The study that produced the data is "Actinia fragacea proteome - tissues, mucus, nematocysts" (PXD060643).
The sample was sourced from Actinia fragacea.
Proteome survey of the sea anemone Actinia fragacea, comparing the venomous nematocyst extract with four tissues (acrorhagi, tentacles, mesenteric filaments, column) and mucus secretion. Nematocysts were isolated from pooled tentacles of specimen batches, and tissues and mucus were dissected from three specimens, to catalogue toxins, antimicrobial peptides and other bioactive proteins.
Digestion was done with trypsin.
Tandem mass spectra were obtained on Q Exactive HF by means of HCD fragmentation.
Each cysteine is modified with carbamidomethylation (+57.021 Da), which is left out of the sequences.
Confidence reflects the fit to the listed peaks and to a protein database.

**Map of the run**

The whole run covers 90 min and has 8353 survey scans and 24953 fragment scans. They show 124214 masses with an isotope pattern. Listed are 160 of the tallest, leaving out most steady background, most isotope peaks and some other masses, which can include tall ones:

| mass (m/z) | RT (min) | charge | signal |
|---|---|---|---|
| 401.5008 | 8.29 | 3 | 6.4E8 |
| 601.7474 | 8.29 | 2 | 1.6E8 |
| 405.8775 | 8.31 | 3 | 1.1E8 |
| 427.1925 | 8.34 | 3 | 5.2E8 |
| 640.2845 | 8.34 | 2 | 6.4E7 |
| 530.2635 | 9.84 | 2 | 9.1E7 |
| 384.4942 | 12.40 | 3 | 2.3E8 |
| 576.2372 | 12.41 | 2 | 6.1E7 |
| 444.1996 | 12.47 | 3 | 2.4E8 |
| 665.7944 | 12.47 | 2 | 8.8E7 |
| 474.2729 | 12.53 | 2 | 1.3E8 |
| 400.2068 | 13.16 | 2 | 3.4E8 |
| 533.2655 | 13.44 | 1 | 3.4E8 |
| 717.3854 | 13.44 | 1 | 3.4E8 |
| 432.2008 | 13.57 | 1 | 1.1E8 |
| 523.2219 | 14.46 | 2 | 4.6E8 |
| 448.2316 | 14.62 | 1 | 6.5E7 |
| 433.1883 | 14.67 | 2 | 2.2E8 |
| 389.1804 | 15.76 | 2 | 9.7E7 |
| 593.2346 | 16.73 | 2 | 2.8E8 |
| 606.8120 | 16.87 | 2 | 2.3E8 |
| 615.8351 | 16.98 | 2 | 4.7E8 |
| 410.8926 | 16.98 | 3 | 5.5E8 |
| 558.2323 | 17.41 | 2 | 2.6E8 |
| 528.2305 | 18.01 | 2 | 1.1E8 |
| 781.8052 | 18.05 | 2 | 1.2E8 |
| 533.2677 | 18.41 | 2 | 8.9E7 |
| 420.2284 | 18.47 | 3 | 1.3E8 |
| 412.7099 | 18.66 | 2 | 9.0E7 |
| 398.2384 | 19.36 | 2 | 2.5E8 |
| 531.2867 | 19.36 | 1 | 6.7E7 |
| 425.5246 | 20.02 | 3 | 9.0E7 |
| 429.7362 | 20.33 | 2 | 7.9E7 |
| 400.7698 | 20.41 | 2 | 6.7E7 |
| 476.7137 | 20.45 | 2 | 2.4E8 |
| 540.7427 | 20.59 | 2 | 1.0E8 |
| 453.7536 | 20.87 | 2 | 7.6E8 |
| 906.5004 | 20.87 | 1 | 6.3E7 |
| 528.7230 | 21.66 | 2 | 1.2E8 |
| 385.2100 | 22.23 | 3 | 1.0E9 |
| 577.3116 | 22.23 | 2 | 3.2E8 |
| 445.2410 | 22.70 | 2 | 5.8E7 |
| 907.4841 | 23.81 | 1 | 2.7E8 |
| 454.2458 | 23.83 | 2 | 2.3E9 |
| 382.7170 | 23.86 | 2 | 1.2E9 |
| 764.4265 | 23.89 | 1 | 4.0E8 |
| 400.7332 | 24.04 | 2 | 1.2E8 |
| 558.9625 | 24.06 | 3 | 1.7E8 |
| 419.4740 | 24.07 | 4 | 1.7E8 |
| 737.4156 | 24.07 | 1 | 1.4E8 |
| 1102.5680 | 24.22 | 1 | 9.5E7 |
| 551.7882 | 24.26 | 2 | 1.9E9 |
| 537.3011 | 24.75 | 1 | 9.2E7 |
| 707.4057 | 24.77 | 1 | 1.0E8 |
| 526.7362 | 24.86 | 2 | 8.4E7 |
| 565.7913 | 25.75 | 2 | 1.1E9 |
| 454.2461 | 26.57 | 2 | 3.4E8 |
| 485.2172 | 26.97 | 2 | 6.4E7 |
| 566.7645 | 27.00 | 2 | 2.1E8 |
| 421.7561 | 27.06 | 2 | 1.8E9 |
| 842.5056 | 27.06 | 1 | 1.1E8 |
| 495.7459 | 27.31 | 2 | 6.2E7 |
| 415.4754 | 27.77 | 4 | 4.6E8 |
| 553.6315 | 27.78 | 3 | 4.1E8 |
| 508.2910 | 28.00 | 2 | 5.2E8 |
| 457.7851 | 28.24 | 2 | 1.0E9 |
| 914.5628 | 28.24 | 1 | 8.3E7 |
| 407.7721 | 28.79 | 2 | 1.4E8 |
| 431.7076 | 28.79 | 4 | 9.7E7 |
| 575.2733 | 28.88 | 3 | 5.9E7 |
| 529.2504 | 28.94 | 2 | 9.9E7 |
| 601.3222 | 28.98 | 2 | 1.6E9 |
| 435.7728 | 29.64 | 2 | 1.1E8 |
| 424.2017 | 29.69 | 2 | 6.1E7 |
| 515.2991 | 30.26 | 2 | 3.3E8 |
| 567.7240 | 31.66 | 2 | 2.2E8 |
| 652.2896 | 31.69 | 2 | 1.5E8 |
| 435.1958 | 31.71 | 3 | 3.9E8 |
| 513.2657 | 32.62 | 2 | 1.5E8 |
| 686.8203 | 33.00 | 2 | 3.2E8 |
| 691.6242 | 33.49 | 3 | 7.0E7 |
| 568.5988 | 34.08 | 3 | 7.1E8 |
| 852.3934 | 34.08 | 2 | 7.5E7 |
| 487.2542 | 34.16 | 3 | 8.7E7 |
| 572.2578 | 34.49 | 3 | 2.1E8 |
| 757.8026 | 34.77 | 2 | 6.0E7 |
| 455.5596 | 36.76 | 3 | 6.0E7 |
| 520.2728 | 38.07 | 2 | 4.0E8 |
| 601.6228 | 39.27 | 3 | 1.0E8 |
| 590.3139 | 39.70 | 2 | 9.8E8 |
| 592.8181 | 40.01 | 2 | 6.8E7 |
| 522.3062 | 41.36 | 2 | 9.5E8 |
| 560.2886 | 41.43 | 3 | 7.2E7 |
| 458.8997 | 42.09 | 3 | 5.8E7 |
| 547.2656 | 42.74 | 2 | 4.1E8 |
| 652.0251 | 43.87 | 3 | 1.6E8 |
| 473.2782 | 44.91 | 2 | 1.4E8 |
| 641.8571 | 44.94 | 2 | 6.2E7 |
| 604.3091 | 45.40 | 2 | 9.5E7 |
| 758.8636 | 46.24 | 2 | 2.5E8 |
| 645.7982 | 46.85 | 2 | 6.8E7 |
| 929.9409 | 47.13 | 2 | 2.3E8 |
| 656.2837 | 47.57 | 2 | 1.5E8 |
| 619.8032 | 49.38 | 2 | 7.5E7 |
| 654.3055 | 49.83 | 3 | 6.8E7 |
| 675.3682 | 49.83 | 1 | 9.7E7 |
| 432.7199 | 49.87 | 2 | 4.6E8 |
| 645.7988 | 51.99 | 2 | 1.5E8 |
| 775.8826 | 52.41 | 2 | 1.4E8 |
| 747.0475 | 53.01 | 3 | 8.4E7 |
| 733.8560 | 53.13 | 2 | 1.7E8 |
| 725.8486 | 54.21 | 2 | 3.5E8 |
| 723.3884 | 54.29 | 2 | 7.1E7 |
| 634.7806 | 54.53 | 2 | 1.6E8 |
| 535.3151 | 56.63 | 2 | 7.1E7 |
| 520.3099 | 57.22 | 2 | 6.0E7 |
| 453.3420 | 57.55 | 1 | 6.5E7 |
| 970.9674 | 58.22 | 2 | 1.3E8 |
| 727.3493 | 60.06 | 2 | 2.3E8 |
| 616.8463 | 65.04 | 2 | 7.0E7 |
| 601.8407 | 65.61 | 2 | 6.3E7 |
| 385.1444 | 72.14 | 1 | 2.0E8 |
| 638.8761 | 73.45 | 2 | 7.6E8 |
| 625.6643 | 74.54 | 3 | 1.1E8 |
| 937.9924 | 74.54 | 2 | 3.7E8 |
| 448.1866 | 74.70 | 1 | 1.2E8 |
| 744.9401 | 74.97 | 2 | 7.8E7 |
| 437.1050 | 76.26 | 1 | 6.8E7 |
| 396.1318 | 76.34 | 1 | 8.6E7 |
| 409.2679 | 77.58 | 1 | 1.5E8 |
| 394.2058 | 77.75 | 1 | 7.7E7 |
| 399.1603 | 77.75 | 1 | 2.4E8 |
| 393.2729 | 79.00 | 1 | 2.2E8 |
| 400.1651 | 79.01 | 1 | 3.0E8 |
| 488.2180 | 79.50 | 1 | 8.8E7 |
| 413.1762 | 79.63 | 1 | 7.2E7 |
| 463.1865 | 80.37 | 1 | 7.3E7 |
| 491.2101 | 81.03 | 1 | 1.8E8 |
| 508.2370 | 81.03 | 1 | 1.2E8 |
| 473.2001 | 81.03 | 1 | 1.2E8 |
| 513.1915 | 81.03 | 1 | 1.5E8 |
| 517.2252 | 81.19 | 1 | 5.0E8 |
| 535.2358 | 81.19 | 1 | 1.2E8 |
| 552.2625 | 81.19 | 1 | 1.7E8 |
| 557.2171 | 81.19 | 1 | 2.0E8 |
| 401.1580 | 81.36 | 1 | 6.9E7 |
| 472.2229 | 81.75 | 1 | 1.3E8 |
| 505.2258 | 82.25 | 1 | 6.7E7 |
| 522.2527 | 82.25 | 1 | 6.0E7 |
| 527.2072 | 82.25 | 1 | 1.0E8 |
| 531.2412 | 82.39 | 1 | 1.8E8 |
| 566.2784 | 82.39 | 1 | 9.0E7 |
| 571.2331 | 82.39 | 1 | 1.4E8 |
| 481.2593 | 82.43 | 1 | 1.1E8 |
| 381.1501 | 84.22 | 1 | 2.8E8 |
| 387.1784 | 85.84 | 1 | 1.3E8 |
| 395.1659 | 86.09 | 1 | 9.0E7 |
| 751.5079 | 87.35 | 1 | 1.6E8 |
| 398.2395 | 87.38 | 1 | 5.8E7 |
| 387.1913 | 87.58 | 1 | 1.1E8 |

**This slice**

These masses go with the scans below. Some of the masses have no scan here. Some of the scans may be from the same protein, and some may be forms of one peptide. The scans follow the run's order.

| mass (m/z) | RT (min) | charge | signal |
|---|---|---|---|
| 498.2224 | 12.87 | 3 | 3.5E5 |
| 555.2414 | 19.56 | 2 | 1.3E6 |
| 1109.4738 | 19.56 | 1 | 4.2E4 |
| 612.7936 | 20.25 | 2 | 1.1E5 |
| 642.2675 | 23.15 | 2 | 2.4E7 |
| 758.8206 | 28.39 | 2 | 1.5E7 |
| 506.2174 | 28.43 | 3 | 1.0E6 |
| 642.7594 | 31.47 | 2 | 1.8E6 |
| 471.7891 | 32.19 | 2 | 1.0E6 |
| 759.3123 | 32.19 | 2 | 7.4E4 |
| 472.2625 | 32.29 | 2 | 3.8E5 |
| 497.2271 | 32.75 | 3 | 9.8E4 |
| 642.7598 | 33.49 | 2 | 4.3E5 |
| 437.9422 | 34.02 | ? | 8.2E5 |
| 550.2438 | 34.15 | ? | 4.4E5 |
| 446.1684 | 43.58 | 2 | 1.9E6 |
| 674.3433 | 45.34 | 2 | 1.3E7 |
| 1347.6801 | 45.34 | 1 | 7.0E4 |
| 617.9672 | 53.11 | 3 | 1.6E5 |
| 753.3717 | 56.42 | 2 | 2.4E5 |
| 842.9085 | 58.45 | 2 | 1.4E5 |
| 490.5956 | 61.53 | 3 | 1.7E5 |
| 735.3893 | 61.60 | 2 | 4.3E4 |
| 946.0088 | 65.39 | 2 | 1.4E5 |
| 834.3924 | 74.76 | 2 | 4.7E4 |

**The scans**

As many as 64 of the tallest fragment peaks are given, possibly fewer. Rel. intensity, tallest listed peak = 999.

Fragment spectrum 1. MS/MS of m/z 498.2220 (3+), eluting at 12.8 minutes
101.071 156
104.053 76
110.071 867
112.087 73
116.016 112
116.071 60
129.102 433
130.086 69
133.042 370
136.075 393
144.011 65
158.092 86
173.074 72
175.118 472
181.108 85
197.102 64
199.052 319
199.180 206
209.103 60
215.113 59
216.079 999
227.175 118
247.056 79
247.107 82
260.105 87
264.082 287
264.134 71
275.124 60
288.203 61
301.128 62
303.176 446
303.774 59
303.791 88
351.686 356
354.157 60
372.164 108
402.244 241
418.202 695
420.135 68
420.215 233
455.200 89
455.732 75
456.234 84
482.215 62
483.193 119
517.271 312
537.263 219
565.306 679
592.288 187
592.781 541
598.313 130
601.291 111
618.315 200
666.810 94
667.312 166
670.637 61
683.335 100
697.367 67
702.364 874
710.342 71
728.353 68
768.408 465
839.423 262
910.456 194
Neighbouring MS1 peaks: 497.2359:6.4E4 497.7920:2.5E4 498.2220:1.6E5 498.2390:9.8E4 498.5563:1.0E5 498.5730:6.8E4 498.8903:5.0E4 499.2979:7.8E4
ID: CMQYAHHYVQR (99%)
Protein: Gelsolin-like protein 1 (LOC116300251, A0A6P8IEX9, Actinia tenebrosa)
Peak identities: 101.071 Imm-Q; 104.053 Imm-M; 110.071 Imm-H; 112.087 Imm-R-NH3; 133.042 a1+; 136.075 Imm-Y; 158.092 y1-NH3+; 175.118 y1+; 181.108 internal AH-CO; 209.103 internal AH; 260.105 internal MQ; 264.082 a2+; 275.124 internal HH; 301.128 internal HY; 303.176 y2+; 351.686 y5++; 372.164 internal YAH; 402.244 y3+; 420.135 b3+; 420.215 y6++; 455.732 y7++; 456.234 y7++ isotope; 537.263 y8++; 565.306 y4+; 592.781 y9-NH3++; 601.291 y9++; 666.810 y10++; 702.364 y5+; 839.423 y6+; 910.456 y7+

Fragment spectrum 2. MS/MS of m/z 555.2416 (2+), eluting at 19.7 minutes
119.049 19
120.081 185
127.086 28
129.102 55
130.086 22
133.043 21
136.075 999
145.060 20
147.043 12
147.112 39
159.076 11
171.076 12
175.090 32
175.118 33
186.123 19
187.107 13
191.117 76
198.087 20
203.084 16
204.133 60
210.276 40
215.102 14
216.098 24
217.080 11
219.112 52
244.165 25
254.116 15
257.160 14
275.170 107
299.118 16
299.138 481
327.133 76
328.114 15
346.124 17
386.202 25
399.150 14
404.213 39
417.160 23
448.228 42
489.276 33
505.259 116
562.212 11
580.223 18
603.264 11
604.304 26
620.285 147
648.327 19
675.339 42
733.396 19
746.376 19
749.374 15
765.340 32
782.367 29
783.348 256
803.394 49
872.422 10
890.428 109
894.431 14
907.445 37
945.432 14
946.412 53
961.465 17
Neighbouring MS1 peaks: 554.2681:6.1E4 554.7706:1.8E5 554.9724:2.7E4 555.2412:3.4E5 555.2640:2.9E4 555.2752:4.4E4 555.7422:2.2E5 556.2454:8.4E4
ID: YYYN(deam)TEAGK (99%)
Protein: Actinia tenebrosa protease inhibitors (A0A6P8HC43, Actinia tenebrosa)
Peak identities: 129.102 y1-H2O+; 130.086 y1-NH3+; 136.075 Imm-Y; 147.112 y1+; 186.123 y2-H2O+; 187.107 y2-NH3+; 204.133 y2+; 217.080 internal N(deam)T; 257.160 y3-H2O+; 275.170 y3+; 299.138 a2+; 327.133 b2+; 328.114 internal N(deam)TE-H2O; 346.124 internal N(deam)TE; 386.202 y4-H2O+; 404.213 y4+; 417.160 internal N(deam)TEA; 505.259 y5+; 603.264 y6-NH3+; 620.285 y6+; 765.340 y7-H2O+; 783.348 y7+; 946.412 y8+

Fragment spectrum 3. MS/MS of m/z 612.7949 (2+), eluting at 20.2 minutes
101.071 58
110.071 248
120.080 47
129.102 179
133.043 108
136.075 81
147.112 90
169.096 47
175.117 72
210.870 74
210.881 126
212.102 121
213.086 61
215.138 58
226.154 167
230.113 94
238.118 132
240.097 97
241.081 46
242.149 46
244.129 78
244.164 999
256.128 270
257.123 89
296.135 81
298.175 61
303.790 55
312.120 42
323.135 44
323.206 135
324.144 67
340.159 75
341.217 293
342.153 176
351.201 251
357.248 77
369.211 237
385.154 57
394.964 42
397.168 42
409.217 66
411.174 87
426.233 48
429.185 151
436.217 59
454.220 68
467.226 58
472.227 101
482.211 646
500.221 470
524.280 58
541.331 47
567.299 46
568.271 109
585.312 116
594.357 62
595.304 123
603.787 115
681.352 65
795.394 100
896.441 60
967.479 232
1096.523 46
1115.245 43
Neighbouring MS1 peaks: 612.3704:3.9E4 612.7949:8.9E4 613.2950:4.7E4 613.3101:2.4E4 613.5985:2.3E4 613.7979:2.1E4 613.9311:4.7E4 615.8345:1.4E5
ID: QEATNLTYER (99%)
Protein: Uncharacterized protein LOC116298581 (LOC116298581, A0A6P8I6J4, Actinia tenebrosa)
Peak identities: 101.071 a1+; 136.075 Imm-Y; 175.117 y1+; 230.113 a2+; 240.097 b2-H2O+; 241.081 b2-NH3+; 312.120 b3-NH3+; 467.226 y3+; 568.271 y4+; 603.787 precursor-H2O++; 681.352 y5+; 795.394 y6+; 896.441 y7+; 967.479 y8+; 1096.523 y9+

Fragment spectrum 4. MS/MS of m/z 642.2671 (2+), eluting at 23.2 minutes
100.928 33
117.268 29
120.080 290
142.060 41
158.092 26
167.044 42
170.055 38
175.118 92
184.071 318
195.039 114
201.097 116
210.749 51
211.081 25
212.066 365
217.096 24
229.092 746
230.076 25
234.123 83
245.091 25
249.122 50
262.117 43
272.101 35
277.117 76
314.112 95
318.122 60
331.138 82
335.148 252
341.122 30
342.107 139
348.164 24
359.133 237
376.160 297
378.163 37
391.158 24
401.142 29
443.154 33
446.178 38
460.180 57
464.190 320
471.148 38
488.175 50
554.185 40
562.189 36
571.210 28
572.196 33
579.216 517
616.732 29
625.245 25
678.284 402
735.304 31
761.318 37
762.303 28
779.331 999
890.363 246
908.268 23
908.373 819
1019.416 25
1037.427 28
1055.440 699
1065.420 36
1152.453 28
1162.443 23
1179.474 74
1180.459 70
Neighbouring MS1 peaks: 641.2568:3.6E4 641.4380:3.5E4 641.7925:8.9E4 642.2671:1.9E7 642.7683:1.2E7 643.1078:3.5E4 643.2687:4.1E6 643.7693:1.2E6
ID: NNFETVEDCR (65%); alternatively NNFETVDECR (30%)
Protein: Actinia tenebrosa protease inhibitors (A0A6P8HC43, Actinia tenebrosa), if the peptide is right
Peak identities, assuming the first: 120.080 Imm-F; 158.092 y1-NH3+; 175.118 y1+; 201.097 a2+; 211.081 b2-H2O+; 212.066 b2-NH3+; 229.092 b2+; 234.123 internal NF-CO; 249.122 internal FE-CO; 262.117 internal NF; 277.117 internal FE; 318.122 y2-NH3+; 335.148 y2+; 348.164 a3+; 359.133 b3-NH3+; 376.160 b3+; 378.163 internal FET; 391.158 internal NFE; 446.178 y7-NH3++; 488.175 b4-NH3+; 562.189 y4-NH3+; 579.216 y4+; 678.284 y5+; 761.318 y6-H2O+; 762.303 y6-NH3+; 779.331 y6+; 890.363 y7-H2O+; 908.373 y7+; 1037.427 y8-H2O+; 1055.440 y8+; 1152.453 y9-NH3+

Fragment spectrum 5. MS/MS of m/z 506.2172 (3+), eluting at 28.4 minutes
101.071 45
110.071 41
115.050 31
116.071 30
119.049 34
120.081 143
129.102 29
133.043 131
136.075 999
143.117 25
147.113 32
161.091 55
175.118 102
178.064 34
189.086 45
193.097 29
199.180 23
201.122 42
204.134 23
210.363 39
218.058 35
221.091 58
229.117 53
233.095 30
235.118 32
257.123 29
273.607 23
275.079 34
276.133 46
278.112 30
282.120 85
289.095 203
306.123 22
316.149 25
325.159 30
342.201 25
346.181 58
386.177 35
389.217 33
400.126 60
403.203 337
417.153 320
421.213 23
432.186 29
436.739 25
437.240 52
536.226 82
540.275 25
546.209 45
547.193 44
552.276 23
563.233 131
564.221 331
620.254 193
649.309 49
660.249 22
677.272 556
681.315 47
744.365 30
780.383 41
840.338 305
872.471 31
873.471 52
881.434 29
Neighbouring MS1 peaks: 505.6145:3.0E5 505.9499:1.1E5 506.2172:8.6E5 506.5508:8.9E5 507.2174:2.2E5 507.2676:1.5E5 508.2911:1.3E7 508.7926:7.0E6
ID: CQQFIYGGCGGNR (99%)
Protein: Actinia tenebrosa protease inhibitors (A0A6P8HC43, Actinia tenebrosa)
Peak identities: 101.071 Imm-Q; 115.050 internal GG; 120.081 Imm-F; 133.043 a1+; 136.075 Imm-Y; 175.118 y1+; 193.097 internal YG-CO; 218.058 internal GC; 221.091 internal YG; 257.123 internal QQ; 273.607 y5-NH3++; 275.079 internal GGC; 276.133 internal QF; 278.112 internal YGG; 282.120 y5++; 289.095 b2+; 346.181 y3+; 386.177 y4-NH3+; 389.217 internal QFI; 400.126 b3-NH3+; 403.203 y4+; 417.153 b3+; 536.226 a4+; 546.209 b4-H2O+; 547.193 b4-NH3+; 552.276 internal QFIY; 563.233 y5+; 564.221 b4+; 620.254 y6+; 660.249 y7-NH3+; 677.272 y7+; 840.338 y8+

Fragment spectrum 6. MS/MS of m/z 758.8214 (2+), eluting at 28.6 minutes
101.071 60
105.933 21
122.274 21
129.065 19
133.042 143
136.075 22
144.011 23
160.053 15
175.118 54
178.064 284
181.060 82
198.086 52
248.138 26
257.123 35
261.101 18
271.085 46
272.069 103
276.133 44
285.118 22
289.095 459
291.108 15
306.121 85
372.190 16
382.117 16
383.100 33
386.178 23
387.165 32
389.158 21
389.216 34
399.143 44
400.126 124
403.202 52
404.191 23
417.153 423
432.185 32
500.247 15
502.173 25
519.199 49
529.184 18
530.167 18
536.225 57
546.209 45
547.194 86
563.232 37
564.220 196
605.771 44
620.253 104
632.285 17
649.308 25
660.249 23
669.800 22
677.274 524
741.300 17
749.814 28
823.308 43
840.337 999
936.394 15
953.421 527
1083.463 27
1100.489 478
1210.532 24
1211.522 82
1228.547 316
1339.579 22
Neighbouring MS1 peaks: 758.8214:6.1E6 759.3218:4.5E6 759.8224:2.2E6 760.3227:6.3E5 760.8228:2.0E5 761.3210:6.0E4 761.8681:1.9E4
Same neutral mass as scan 5, in a different charge state and at about the same time. The peaks in common include that scan's b3+, b4+, y1+, y4+, y5+, y6+, y7+ and y8+.
ID: CQQFIYGGCGGNR (99%)
Protein: Actinia tenebrosa protease inhibitors (A0A6P8HC43, Actinia tenebrosa)
Peak identities: 101.071 Imm-Q; 133.042 a1+; 136.075 Imm-Y; 175.118 y1+; 248.138 internal QF-CO; 257.123 internal QQ; 261.101 a2+; 271.085 b2-H2O+; 272.069 b2-NH3+; 276.133 internal QF; 289.095 b2+; 386.178 y4-NH3+; 389.158 a3+; 389.216 internal QFI; 399.143 b3-H2O+; 400.126 b3-NH3+; 403.202 y4+; 404.191 internal QQF; 417.153 b3+; 536.225 a4+; 546.209 b4-H2O+; 547.194 b4-NH3+; 563.232 y5+; 564.220 b4+; 620.253 y6+; 660.249 y7-NH3+; 677.274 y7+; 749.814 precursor-H2O++; 823.308 y8-NH3+; 840.337 y8+; 936.394 b8-H2O+; 953.421 y9+; 1083.463 y10-NH3+; 1100.489 y10+; 1211.522 y11-NH3+; 1228.547 y11+; 1339.579 y12-NH3+

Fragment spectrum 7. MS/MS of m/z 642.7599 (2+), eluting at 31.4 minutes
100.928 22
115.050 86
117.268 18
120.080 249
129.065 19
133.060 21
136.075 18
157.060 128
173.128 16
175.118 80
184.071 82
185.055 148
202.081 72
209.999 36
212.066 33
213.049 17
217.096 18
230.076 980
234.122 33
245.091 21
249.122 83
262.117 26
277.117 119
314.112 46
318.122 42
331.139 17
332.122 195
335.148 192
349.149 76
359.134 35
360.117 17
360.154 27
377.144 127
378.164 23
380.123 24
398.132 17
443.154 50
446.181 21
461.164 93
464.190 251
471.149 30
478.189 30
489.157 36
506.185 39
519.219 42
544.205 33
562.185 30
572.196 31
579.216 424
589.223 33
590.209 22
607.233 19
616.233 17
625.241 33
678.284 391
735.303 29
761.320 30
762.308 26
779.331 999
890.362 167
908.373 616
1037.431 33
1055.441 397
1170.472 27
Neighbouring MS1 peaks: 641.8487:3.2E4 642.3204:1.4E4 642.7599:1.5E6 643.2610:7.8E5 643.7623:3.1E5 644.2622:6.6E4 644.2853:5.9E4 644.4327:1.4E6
ID: NN(deam)FETVEDCR (80%); alternatively NN(deam)FETVDECR (15%)
Protein: Actinia tenebrosa protease inhibitors (A0A6P8HC43, Actinia tenebrosa), if the peptide is right
Peak identities, assuming the first: 120.080 Imm-F; 175.118 y1+; 202.081 a2+; 212.066 b2-H2O+; 213.049 b2-NH3+; 230.076 b2+; 249.122 internal FE-CO; 277.117 internal FE; 318.122 y2-NH3+; 335.148 y2+; 349.149 a3+; 359.134 b3-H2O+; 360.117 b3-NH3+; 360.154 internal FET-H2O; 377.144 b3+; 378.164 internal FET; 446.181 y7-NH3++; 478.189 a4+; 489.157 b4-NH3+; 506.185 b4+; 519.219 y8-H2O++; 562.185 y4-NH3+; 579.216 y4+; 589.223 b5-H2O+; 590.209 b5-NH3+; 607.233 b5+; 678.284 y5+; 761.320 y6-H2O+; 762.308 y6-NH3+; 779.331 y6+; 890.362 y7-H2O+; 908.373 y7+; 1037.431 y8-H2O+; 1055.441 y8+; 1170.472 y9+

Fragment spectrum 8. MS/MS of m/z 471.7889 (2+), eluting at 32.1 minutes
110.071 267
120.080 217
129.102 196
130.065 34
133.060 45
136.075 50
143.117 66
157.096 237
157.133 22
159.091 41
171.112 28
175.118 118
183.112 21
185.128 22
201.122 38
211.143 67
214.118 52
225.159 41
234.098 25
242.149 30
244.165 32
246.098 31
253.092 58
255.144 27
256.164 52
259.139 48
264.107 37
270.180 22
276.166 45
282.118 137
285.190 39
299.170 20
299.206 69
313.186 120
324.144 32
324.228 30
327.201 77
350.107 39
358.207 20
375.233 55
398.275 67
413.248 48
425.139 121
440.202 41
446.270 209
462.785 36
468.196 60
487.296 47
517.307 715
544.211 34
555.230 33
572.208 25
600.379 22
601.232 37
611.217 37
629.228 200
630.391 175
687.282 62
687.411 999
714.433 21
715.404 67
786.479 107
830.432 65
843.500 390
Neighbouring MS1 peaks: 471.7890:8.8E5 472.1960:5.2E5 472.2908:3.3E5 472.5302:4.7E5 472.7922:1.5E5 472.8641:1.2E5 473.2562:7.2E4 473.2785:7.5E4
ID: VGVGIAAVTR (99%)
Protein: Uncharacterized protein LOC116288443 (LOC116288443, A0A6P8H6H6, Actinia tenebrosa)
Peak identities: 129.102 a2+; 143.117 internal GI-CO; 157.096 b2+; 157.133 internal IA-CO; 171.112 internal GI; 175.118 y1+; 183.112 internal VT-H2O; 185.128 internal IA; 201.122 internal VT; 214.118 internal GVG; 242.149 internal GIA; 256.164 b3+; 259.139 y2-NH3+; 270.180 internal VGI; 276.166 y2+; 285.190 a4+; 313.186 b4+; 327.201 internal GVGI; 358.207 y3-NH3+; 375.233 y3+; 413.248 y9-H2O++; 446.270 y4+; 462.785 precursor-H2O++; 517.307 y5+; 630.391 y6+; 687.411 y7+; 786.479 y8+; 843.500 y9+

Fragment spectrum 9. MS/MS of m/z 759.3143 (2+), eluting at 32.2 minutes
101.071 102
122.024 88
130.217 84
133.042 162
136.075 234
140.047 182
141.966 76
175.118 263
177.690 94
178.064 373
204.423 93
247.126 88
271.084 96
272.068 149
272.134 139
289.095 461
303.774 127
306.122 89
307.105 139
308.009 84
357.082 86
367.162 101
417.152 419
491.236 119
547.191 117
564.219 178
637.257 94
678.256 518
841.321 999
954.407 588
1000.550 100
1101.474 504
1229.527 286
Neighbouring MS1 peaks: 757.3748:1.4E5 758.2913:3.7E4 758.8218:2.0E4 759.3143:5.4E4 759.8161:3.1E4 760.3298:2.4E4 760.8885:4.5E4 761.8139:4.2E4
ID: CQQFIYGGCGGN(deam)R (35%); alternatively something unlisted (65%)
Protein: Actinia tenebrosa protease inhibitors (A0A6P8HC43, Actinia tenebrosa), if the peptide is right
Peak identities: 101.071 Imm-Q; 133.042 a1+; 136.075 Imm-Y; 175.118 y1+; 271.084 b2-H2O+; 272.068 b2-NH3+; 272.134 y2-H2O+; 289.095 b2+; 417.152 b3+; 547.191 b4-NH3+; 564.219 b4+; 678.256 y7+; 841.321 y8+; 954.407 b8+; 1101.474 y10+; 1229.527 y11+

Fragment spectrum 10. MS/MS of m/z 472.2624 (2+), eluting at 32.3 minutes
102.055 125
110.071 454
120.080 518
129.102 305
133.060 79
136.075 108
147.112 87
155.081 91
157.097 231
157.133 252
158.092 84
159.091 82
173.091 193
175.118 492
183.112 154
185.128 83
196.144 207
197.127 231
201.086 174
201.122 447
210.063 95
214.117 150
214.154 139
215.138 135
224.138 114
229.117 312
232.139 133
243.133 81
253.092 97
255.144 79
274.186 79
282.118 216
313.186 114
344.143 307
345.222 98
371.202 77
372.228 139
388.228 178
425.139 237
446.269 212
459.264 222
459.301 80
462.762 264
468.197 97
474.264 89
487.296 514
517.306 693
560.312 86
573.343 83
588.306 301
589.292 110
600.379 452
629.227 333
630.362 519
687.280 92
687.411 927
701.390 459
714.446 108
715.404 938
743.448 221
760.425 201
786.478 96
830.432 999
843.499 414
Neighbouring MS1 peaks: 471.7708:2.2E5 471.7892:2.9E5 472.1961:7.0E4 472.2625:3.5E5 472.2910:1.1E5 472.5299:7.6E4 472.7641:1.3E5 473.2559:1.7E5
ID: IDDIVNVR (99%)
Protein: T-complex protein 1 subunit delta (LOC116287567, A0A6P8HBP9, Actinia tenebrosa)
Peak identities: 158.092 y1-NH3+; 175.118 y1+; 201.122 a2+; 229.117 b2+; 274.186 y2+; 344.143 b3+; 371.202 y3-NH3+; 388.228 y3+; 487.296 y4+; 600.379 y5+; 715.404 y6+; 830.432 y7+
Further peaks fit a co-eluting peptide: VGVGIAAVTR [z=2] - 157.097 b2+; 313.186 b4+; 446.269 y4+; 517.306 y5+; 687.411 y7+; 786.478 y8+; 843.499 y9+

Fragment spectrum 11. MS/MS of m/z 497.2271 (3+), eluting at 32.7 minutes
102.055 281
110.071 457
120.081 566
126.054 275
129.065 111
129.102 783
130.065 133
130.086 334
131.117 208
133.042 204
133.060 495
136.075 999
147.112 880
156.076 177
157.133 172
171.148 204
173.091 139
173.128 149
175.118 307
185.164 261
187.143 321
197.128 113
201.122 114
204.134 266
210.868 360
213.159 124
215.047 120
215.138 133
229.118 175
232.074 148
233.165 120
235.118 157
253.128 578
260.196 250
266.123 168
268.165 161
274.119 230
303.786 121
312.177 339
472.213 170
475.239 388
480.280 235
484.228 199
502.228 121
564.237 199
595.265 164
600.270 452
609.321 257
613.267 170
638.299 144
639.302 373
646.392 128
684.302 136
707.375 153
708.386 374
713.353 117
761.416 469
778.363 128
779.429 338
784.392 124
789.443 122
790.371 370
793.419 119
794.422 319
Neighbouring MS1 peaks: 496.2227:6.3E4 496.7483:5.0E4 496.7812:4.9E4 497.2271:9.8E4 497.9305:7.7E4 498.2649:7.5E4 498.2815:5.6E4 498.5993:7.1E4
ID: unidentified

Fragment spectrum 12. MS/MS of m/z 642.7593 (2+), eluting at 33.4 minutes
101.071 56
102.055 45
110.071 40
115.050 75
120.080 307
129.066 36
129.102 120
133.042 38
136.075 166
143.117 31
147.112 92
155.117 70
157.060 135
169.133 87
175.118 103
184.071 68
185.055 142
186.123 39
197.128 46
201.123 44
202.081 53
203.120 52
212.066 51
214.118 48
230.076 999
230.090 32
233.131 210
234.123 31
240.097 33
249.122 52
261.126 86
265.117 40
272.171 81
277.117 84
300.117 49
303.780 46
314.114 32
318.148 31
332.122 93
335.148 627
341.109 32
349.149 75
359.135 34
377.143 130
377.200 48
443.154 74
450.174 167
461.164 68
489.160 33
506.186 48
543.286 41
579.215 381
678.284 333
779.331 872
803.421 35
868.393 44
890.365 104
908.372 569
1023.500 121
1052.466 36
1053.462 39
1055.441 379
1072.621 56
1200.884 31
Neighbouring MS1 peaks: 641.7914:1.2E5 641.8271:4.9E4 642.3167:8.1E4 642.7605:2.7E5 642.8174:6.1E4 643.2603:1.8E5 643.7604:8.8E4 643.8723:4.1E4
ID: NN(deam)FETVEDCR (75%); alternatively N(deam)NFETVEDCR (20%)
Protein: Actinia tenebrosa protease inhibitors (A0A6P8HC43, Actinia tenebrosa)
Peak identities, assuming the first: 102.055 Imm-E; 120.080 Imm-F; 133.042 Imm-C(cam); 175.118 y1+; 201.123 internal TV; 202.081 a2+; 212.066 b2-H2O+; 230.076 b2+; 249.122 internal FE-CO; 277.117 internal FE; 335.148 y2+; 349.149 a3+; 359.135 b3-H2O+; 377.143 b3+; 450.174 y3+; 489.160 b4-NH3+; 506.186 b4+; 579.215 y4+; 678.284 y5+; 779.331 y6+; 890.365 y7-H2O+; 908.372 y7+; 1055.441 y8+

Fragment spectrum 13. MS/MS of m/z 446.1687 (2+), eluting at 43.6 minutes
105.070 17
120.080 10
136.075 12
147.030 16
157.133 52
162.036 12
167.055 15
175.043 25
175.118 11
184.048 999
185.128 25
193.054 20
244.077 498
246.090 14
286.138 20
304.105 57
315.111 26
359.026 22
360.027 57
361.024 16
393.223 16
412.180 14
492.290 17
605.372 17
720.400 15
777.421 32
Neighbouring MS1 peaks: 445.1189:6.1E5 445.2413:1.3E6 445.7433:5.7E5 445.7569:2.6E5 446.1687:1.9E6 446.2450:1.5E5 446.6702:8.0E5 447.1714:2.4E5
ID: no peptide assigned

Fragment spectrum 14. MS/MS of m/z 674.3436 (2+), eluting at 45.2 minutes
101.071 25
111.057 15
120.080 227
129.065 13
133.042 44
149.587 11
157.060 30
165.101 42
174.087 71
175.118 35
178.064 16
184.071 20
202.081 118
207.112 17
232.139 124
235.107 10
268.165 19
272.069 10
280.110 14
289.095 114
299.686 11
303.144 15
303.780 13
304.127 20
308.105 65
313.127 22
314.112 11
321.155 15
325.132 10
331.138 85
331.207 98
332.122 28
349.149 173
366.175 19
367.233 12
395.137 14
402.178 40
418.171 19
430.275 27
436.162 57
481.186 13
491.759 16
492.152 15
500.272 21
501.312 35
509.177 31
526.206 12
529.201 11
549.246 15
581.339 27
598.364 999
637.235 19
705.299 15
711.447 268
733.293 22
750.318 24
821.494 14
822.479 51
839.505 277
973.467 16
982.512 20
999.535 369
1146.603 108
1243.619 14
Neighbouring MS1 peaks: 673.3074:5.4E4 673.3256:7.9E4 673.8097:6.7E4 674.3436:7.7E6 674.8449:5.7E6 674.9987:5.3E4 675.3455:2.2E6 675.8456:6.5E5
ID: NSFCQLPAVVGR (99%)
Protein: Actinia tenebrosa protease inhibitors (A0A6P8HC43, Actinia tenebrosa)
Peak identities: 101.071 Imm-Q; 120.080 Imm-F; 133.042 Imm-C(cam); 174.087 a2+; 175.118 y1+; 184.071 b2-H2O+; 202.081 b2+; 207.112 internal SF-CO; 232.139 y2+; 235.107 internal SF; 268.165 internal PAV; 280.110 internal FC-CO; 289.095 internal CQ; 299.686 y6++; 308.105 internal FC; 321.155 a3+; 331.138 b3-H2O+; 331.207 y3+; 332.122 b3-NH3+; 349.149 b3+; 367.233 internal PAVV; 395.137 internal SFC; 402.178 internal CQL; 430.275 y4+; 436.162 internal FCQ; 481.186 a4+; 491.759 y9-NH3++; 492.152 b4-NH3+; 500.272 y9++; 501.312 y5+; 509.177 b4+; 549.246 internal FCQL; 581.339 y6-NH3+; 598.364 y6+; 637.235 b5+; 711.447 y7+; 733.293 b6-NH3+; 750.318 b6+; 822.479 y8-NH3+; 839.505 y8+; 982.512 y9-NH3+; 999.535 y9+; 1146.603 y10+

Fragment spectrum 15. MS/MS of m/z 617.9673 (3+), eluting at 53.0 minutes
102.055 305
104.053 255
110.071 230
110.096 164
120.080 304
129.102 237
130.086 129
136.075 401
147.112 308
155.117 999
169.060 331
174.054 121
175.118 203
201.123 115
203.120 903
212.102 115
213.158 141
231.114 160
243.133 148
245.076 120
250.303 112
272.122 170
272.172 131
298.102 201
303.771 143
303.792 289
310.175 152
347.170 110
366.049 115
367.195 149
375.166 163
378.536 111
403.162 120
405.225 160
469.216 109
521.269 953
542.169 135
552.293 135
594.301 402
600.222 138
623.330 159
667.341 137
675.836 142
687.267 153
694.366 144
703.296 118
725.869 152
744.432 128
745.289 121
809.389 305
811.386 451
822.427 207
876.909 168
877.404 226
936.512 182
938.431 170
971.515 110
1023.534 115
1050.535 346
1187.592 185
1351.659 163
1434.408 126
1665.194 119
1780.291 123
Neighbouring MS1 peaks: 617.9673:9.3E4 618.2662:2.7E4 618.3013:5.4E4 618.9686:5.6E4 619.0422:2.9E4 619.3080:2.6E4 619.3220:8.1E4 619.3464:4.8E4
ID: VMGDVYHDLSTLPGGYK (99%)
Protein: PH domain-containing protein DDB_G0267786-like (LOC116298227, A0A6P8IC33, Actinia tenebrosa)
Peak identities: 104.053 Imm-M; 110.071 Imm-H; 129.102 y1-H2O+; 130.086 y1-NH3+; 136.075 Imm-Y; 147.112 y1+; 201.123 internal LS; 203.120 a2+; 212.102 internal PGG; 231.114 b2+; 272.122 internal GDV; 310.175 y2+; 367.195 y3+; 375.166 a4+; 403.162 b4+; 521.269 y5+; 594.301 y11++; 675.836 y12++; 811.386 y15++; 822.427 y8+; 876.909 y16++; 877.404 y16++ isotope; 1050.535 y10+; 1187.592 y11+

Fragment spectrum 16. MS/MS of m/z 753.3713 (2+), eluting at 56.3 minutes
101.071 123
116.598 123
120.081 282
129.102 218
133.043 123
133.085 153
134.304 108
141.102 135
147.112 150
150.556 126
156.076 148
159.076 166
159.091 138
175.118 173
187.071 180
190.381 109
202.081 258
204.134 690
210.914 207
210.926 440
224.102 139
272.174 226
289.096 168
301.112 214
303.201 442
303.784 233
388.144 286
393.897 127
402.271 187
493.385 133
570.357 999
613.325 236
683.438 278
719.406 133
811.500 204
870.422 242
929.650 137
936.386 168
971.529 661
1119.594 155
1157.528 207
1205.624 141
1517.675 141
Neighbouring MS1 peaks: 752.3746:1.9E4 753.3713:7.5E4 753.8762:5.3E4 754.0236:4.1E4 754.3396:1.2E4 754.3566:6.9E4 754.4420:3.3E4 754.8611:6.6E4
ID: DANSFCQLPAVVGK (99%)
Protein: Actinia tenebrosa protease inhibitors (A0A6P8HC43, Actinia tenebrosa)
Peak identities: 101.071 Imm-Q; 120.081 Imm-F; 129.102 y1-H2O+; 133.043 Imm-C(cam); 147.112 y1+; 159.076 a2+; 187.071 b2+; 202.081 internal NS; 204.134 y2+; 289.096 internal CQ; 301.112 b3+; 303.201 y3+; 388.144 b4+; 402.271 y4+; 570.357 y6+; 683.438 y7+; 811.500 y8+; 936.386 b8+; 971.529 y9+; 1205.624 y11+

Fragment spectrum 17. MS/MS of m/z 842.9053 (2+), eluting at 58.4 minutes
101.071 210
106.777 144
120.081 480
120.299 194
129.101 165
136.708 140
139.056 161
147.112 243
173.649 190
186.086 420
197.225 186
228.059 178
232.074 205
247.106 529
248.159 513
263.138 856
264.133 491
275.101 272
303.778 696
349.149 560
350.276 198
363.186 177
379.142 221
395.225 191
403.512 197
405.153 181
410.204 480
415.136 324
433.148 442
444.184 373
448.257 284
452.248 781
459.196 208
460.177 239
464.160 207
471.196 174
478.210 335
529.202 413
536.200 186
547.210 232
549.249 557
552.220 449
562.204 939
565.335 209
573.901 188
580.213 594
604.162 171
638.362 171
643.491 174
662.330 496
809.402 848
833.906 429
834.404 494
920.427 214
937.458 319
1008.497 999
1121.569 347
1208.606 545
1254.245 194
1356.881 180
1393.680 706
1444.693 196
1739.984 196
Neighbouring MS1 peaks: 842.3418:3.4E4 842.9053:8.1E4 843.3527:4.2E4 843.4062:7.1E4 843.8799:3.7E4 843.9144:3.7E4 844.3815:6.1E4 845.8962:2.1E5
ID: QYGQSLAQFIADDTK (90%)
Protein: Annexin (LOC116292804, A0A6P8HTJ7, Actinia tenebrosa)
Peak identities: 101.071 a1+; 120.081 Imm-F; 129.101 y1-H2O+; 147.112 y1+; 186.086 internal GQ; 248.159 y2+; 264.133 a2+; 275.101 b2-NH3+; 349.149 b3+; 363.186 y3+; 459.196 b4-H2O+; 460.177 b4-NH3+; 478.210 y4+; 547.210 b5-NH3+; 549.249 y5+; 662.330 y6+; 809.402 y7+; 833.906 precursor-H2O++; 834.404 precursor-NH3++; 920.427 y8-NH3+; 937.458 y8+; 1008.497 y9+; 1121.569 y10+; 1208.606 y11+; 1393.680 y13+

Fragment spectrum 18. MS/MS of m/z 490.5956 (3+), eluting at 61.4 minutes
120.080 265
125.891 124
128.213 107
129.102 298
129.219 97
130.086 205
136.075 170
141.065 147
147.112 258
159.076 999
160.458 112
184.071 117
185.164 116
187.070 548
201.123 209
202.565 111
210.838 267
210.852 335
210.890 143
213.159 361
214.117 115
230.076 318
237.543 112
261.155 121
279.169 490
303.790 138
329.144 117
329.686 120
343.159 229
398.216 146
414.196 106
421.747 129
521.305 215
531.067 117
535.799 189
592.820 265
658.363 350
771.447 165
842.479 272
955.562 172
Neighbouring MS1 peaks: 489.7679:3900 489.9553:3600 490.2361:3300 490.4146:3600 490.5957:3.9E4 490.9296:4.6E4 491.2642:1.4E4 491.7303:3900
ID: DAVNDLALHFLNK (99%)
Protein: T-complex protein 1 subunit delta (LOC116287567, A0A6P8HBP9, Actinia tenebrosa)
Peak identities: 120.080 Imm-F; 129.102 y1-H2O+; 130.086 y1-NH3+; 147.112 y1+; 159.076 a2+; 187.070 b2+; 214.117 internal VN; 230.076 internal ND; 261.155 y2+; 329.144 internal VND; 329.686 y5++; 343.159 internal NDL; 398.216 internal LHF; 414.196 internal NDLA; 421.747 y7++; 521.305 y4+; 535.799 y9++; 592.820 y10++; 658.363 y5+; 771.447 y6+; 842.479 y7+; 955.562 y8+

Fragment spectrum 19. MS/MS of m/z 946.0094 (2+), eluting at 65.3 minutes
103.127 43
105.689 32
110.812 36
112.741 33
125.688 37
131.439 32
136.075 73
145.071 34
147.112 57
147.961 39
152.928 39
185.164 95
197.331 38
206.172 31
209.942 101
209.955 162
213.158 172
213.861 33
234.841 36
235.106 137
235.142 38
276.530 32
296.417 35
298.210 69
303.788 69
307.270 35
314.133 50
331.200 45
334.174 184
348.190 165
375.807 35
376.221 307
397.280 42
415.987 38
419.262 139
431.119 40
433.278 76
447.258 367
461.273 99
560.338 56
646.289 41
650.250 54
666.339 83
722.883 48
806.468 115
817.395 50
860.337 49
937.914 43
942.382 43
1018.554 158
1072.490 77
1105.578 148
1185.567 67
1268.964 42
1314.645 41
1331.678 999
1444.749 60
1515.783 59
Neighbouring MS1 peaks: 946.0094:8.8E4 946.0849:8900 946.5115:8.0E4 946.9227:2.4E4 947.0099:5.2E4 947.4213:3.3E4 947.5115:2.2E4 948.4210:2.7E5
ID: IVYALPESPDGNYVLLK (99%)
Protein: Multifunctional protein ADE2-like (LOC116293642, A0A6P8HPG3, Actinia tenebrosa)
Peak identities: 136.075 Imm-Y; 147.112 y1+; 185.164 a2+; 213.158 b2+; 235.106 internal YA; 314.133 internal PES; 334.174 internal VYA; 348.190 internal YAL; 376.221 b3+; 419.262 a4+; 447.258 b4+; 560.338 b5+; 666.339 y12++; 722.883 y13++; 806.468 y7+; 1018.554 y9+; 1105.578 y10+; 1314.645 y12-NH3+; 1331.678 y12+; 1444.749 y13+; 1515.783 y14+

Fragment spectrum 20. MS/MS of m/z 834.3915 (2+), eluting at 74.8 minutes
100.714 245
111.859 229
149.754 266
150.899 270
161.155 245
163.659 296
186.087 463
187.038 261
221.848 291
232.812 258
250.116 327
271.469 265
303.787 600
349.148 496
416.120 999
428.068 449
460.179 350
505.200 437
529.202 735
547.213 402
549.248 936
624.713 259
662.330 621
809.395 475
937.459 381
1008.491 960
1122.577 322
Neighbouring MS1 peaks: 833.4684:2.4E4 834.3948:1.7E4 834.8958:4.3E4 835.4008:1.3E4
Compared with scan 17, the neutral mass is about 17.03 Da lighter. Recurring here: that scan's y5+, y6+, y7+, y8+ and y9+.
ID: (pyro)-QYGQSLAQFIADDTK (90%)
Protein: Annexin (LOC116292804, A0A6P8HTJ7, Actinia tenebrosa)
Peak identities: 186.087 internal GQ; 349.148 internal YGQ; 460.179 b4+; 529.202 b5-H2O+; 547.213 b5+; 549.248 y5+; 662.330 y6+; 809.395 y7+; 937.459 y8+; 1008.491 y9+

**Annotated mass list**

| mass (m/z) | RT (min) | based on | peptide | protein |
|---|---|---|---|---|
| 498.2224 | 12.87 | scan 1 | CMQYAHHYVQR | Gelsolin-like protein 1 (A0A6P8IEX9) |
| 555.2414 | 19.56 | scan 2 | YYYN(deam)TEAGK | Actinia tenebrosa protease inhibitors (A0A6P8HC43) |
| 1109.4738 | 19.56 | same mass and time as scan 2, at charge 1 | YYYN(deam)TEAGK | Actinia tenebrosa protease inhibitors (A0A6P8HC43) |
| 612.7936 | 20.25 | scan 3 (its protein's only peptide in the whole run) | QEATNLTYER | Uncharacterized protein LOC116298581 (A0A6P8I6J4) (rests on one peptide) |
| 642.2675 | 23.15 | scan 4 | NNFETVEDCR (uncertain) | Actinia tenebrosa protease inhibitors (A0A6P8HC43), if the peptide is right |
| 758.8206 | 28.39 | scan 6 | CQQFIYGGCGGNR | Actinia tenebrosa protease inhibitors (A0A6P8HC43) |
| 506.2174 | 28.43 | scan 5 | CQQFIYGGCGGNR | Actinia tenebrosa protease inhibitors (A0A6P8HC43) |
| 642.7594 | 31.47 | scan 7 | NN(deam)FETVEDCR (uncertain) | Actinia tenebrosa protease inhibitors (A0A6P8HC43), if the peptide is right |
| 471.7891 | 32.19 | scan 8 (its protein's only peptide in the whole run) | VGVGIAAVTR | Uncharacterized protein LOC116288443 (A0A6P8H6H6) (rests on one peptide) |
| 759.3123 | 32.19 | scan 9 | CQQFIYGGCGGN(deam)R (only a guess) | Actinia tenebrosa protease inhibitors (A0A6P8HC43), if the peptide is right |
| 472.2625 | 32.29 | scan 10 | IDDIVNVR | T-complex protein 1 subunit delta (A0A6P8HBP9) |
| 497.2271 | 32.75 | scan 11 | unknown | - |
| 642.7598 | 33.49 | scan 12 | NN(deam)FETVEDCR (site uncertain) | Actinia tenebrosa protease inhibitors (A0A6P8HC43) |
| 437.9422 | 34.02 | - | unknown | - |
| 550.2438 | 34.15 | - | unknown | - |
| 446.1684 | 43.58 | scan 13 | unknown | - |
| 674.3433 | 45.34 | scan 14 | NSFCQLPAVVGR | Actinia tenebrosa protease inhibitors (A0A6P8HC43) |
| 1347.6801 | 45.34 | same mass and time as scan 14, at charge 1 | NSFCQLPAVVGR | Actinia tenebrosa protease inhibitors (A0A6P8HC43) |
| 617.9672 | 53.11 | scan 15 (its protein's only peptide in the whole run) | VMGDVYHDLSTLPGGYK | PH domain-containing protein DDB_G0267786-like (A0A6P8IC33) (rests on one peptide) |
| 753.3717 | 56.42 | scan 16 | DANSFCQLPAVVGK | Actinia tenebrosa protease inhibitors (A0A6P8HC43) |
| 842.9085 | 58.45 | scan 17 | QYGQSLAQFIADDTK | Annexin (A0A6P8HTJ7) |
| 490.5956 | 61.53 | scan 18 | DAVNDLALHFLNK | T-complex protein 1 subunit delta (A0A6P8HBP9) |
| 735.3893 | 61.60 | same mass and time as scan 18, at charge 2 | DAVNDLALHFLNK | T-complex protein 1 subunit delta (A0A6P8HBP9) |
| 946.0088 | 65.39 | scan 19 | IVYALPESPDGNYVLLK | Multifunctional protein ADE2-like (A0A6P8HPG3) |
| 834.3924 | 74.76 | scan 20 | (pyro)-QYGQSLAQFIADDTK | Annexin (A0A6P8HTJ7) |

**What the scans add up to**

- Scans 2, 5, 6, 12, 14 and 16: 5 peptides of Actinia tenebrosa protease inhibitors (A0A6P8HC43, Actinia tenebrosa). These scans cover residues 158-169, 177-185, 199-208, 226-239 and 256-268 of its 285 residues. Scans 4, 7 and 9 may belong here too.
- Scans 10 and 18: 2 peptides of T-complex protein 1 subunit delta (LOC116287567, A0A6P8HBP9, Actinia tenebrosa). These scans cover residues 306-318 and 530-537 of its 537 residues.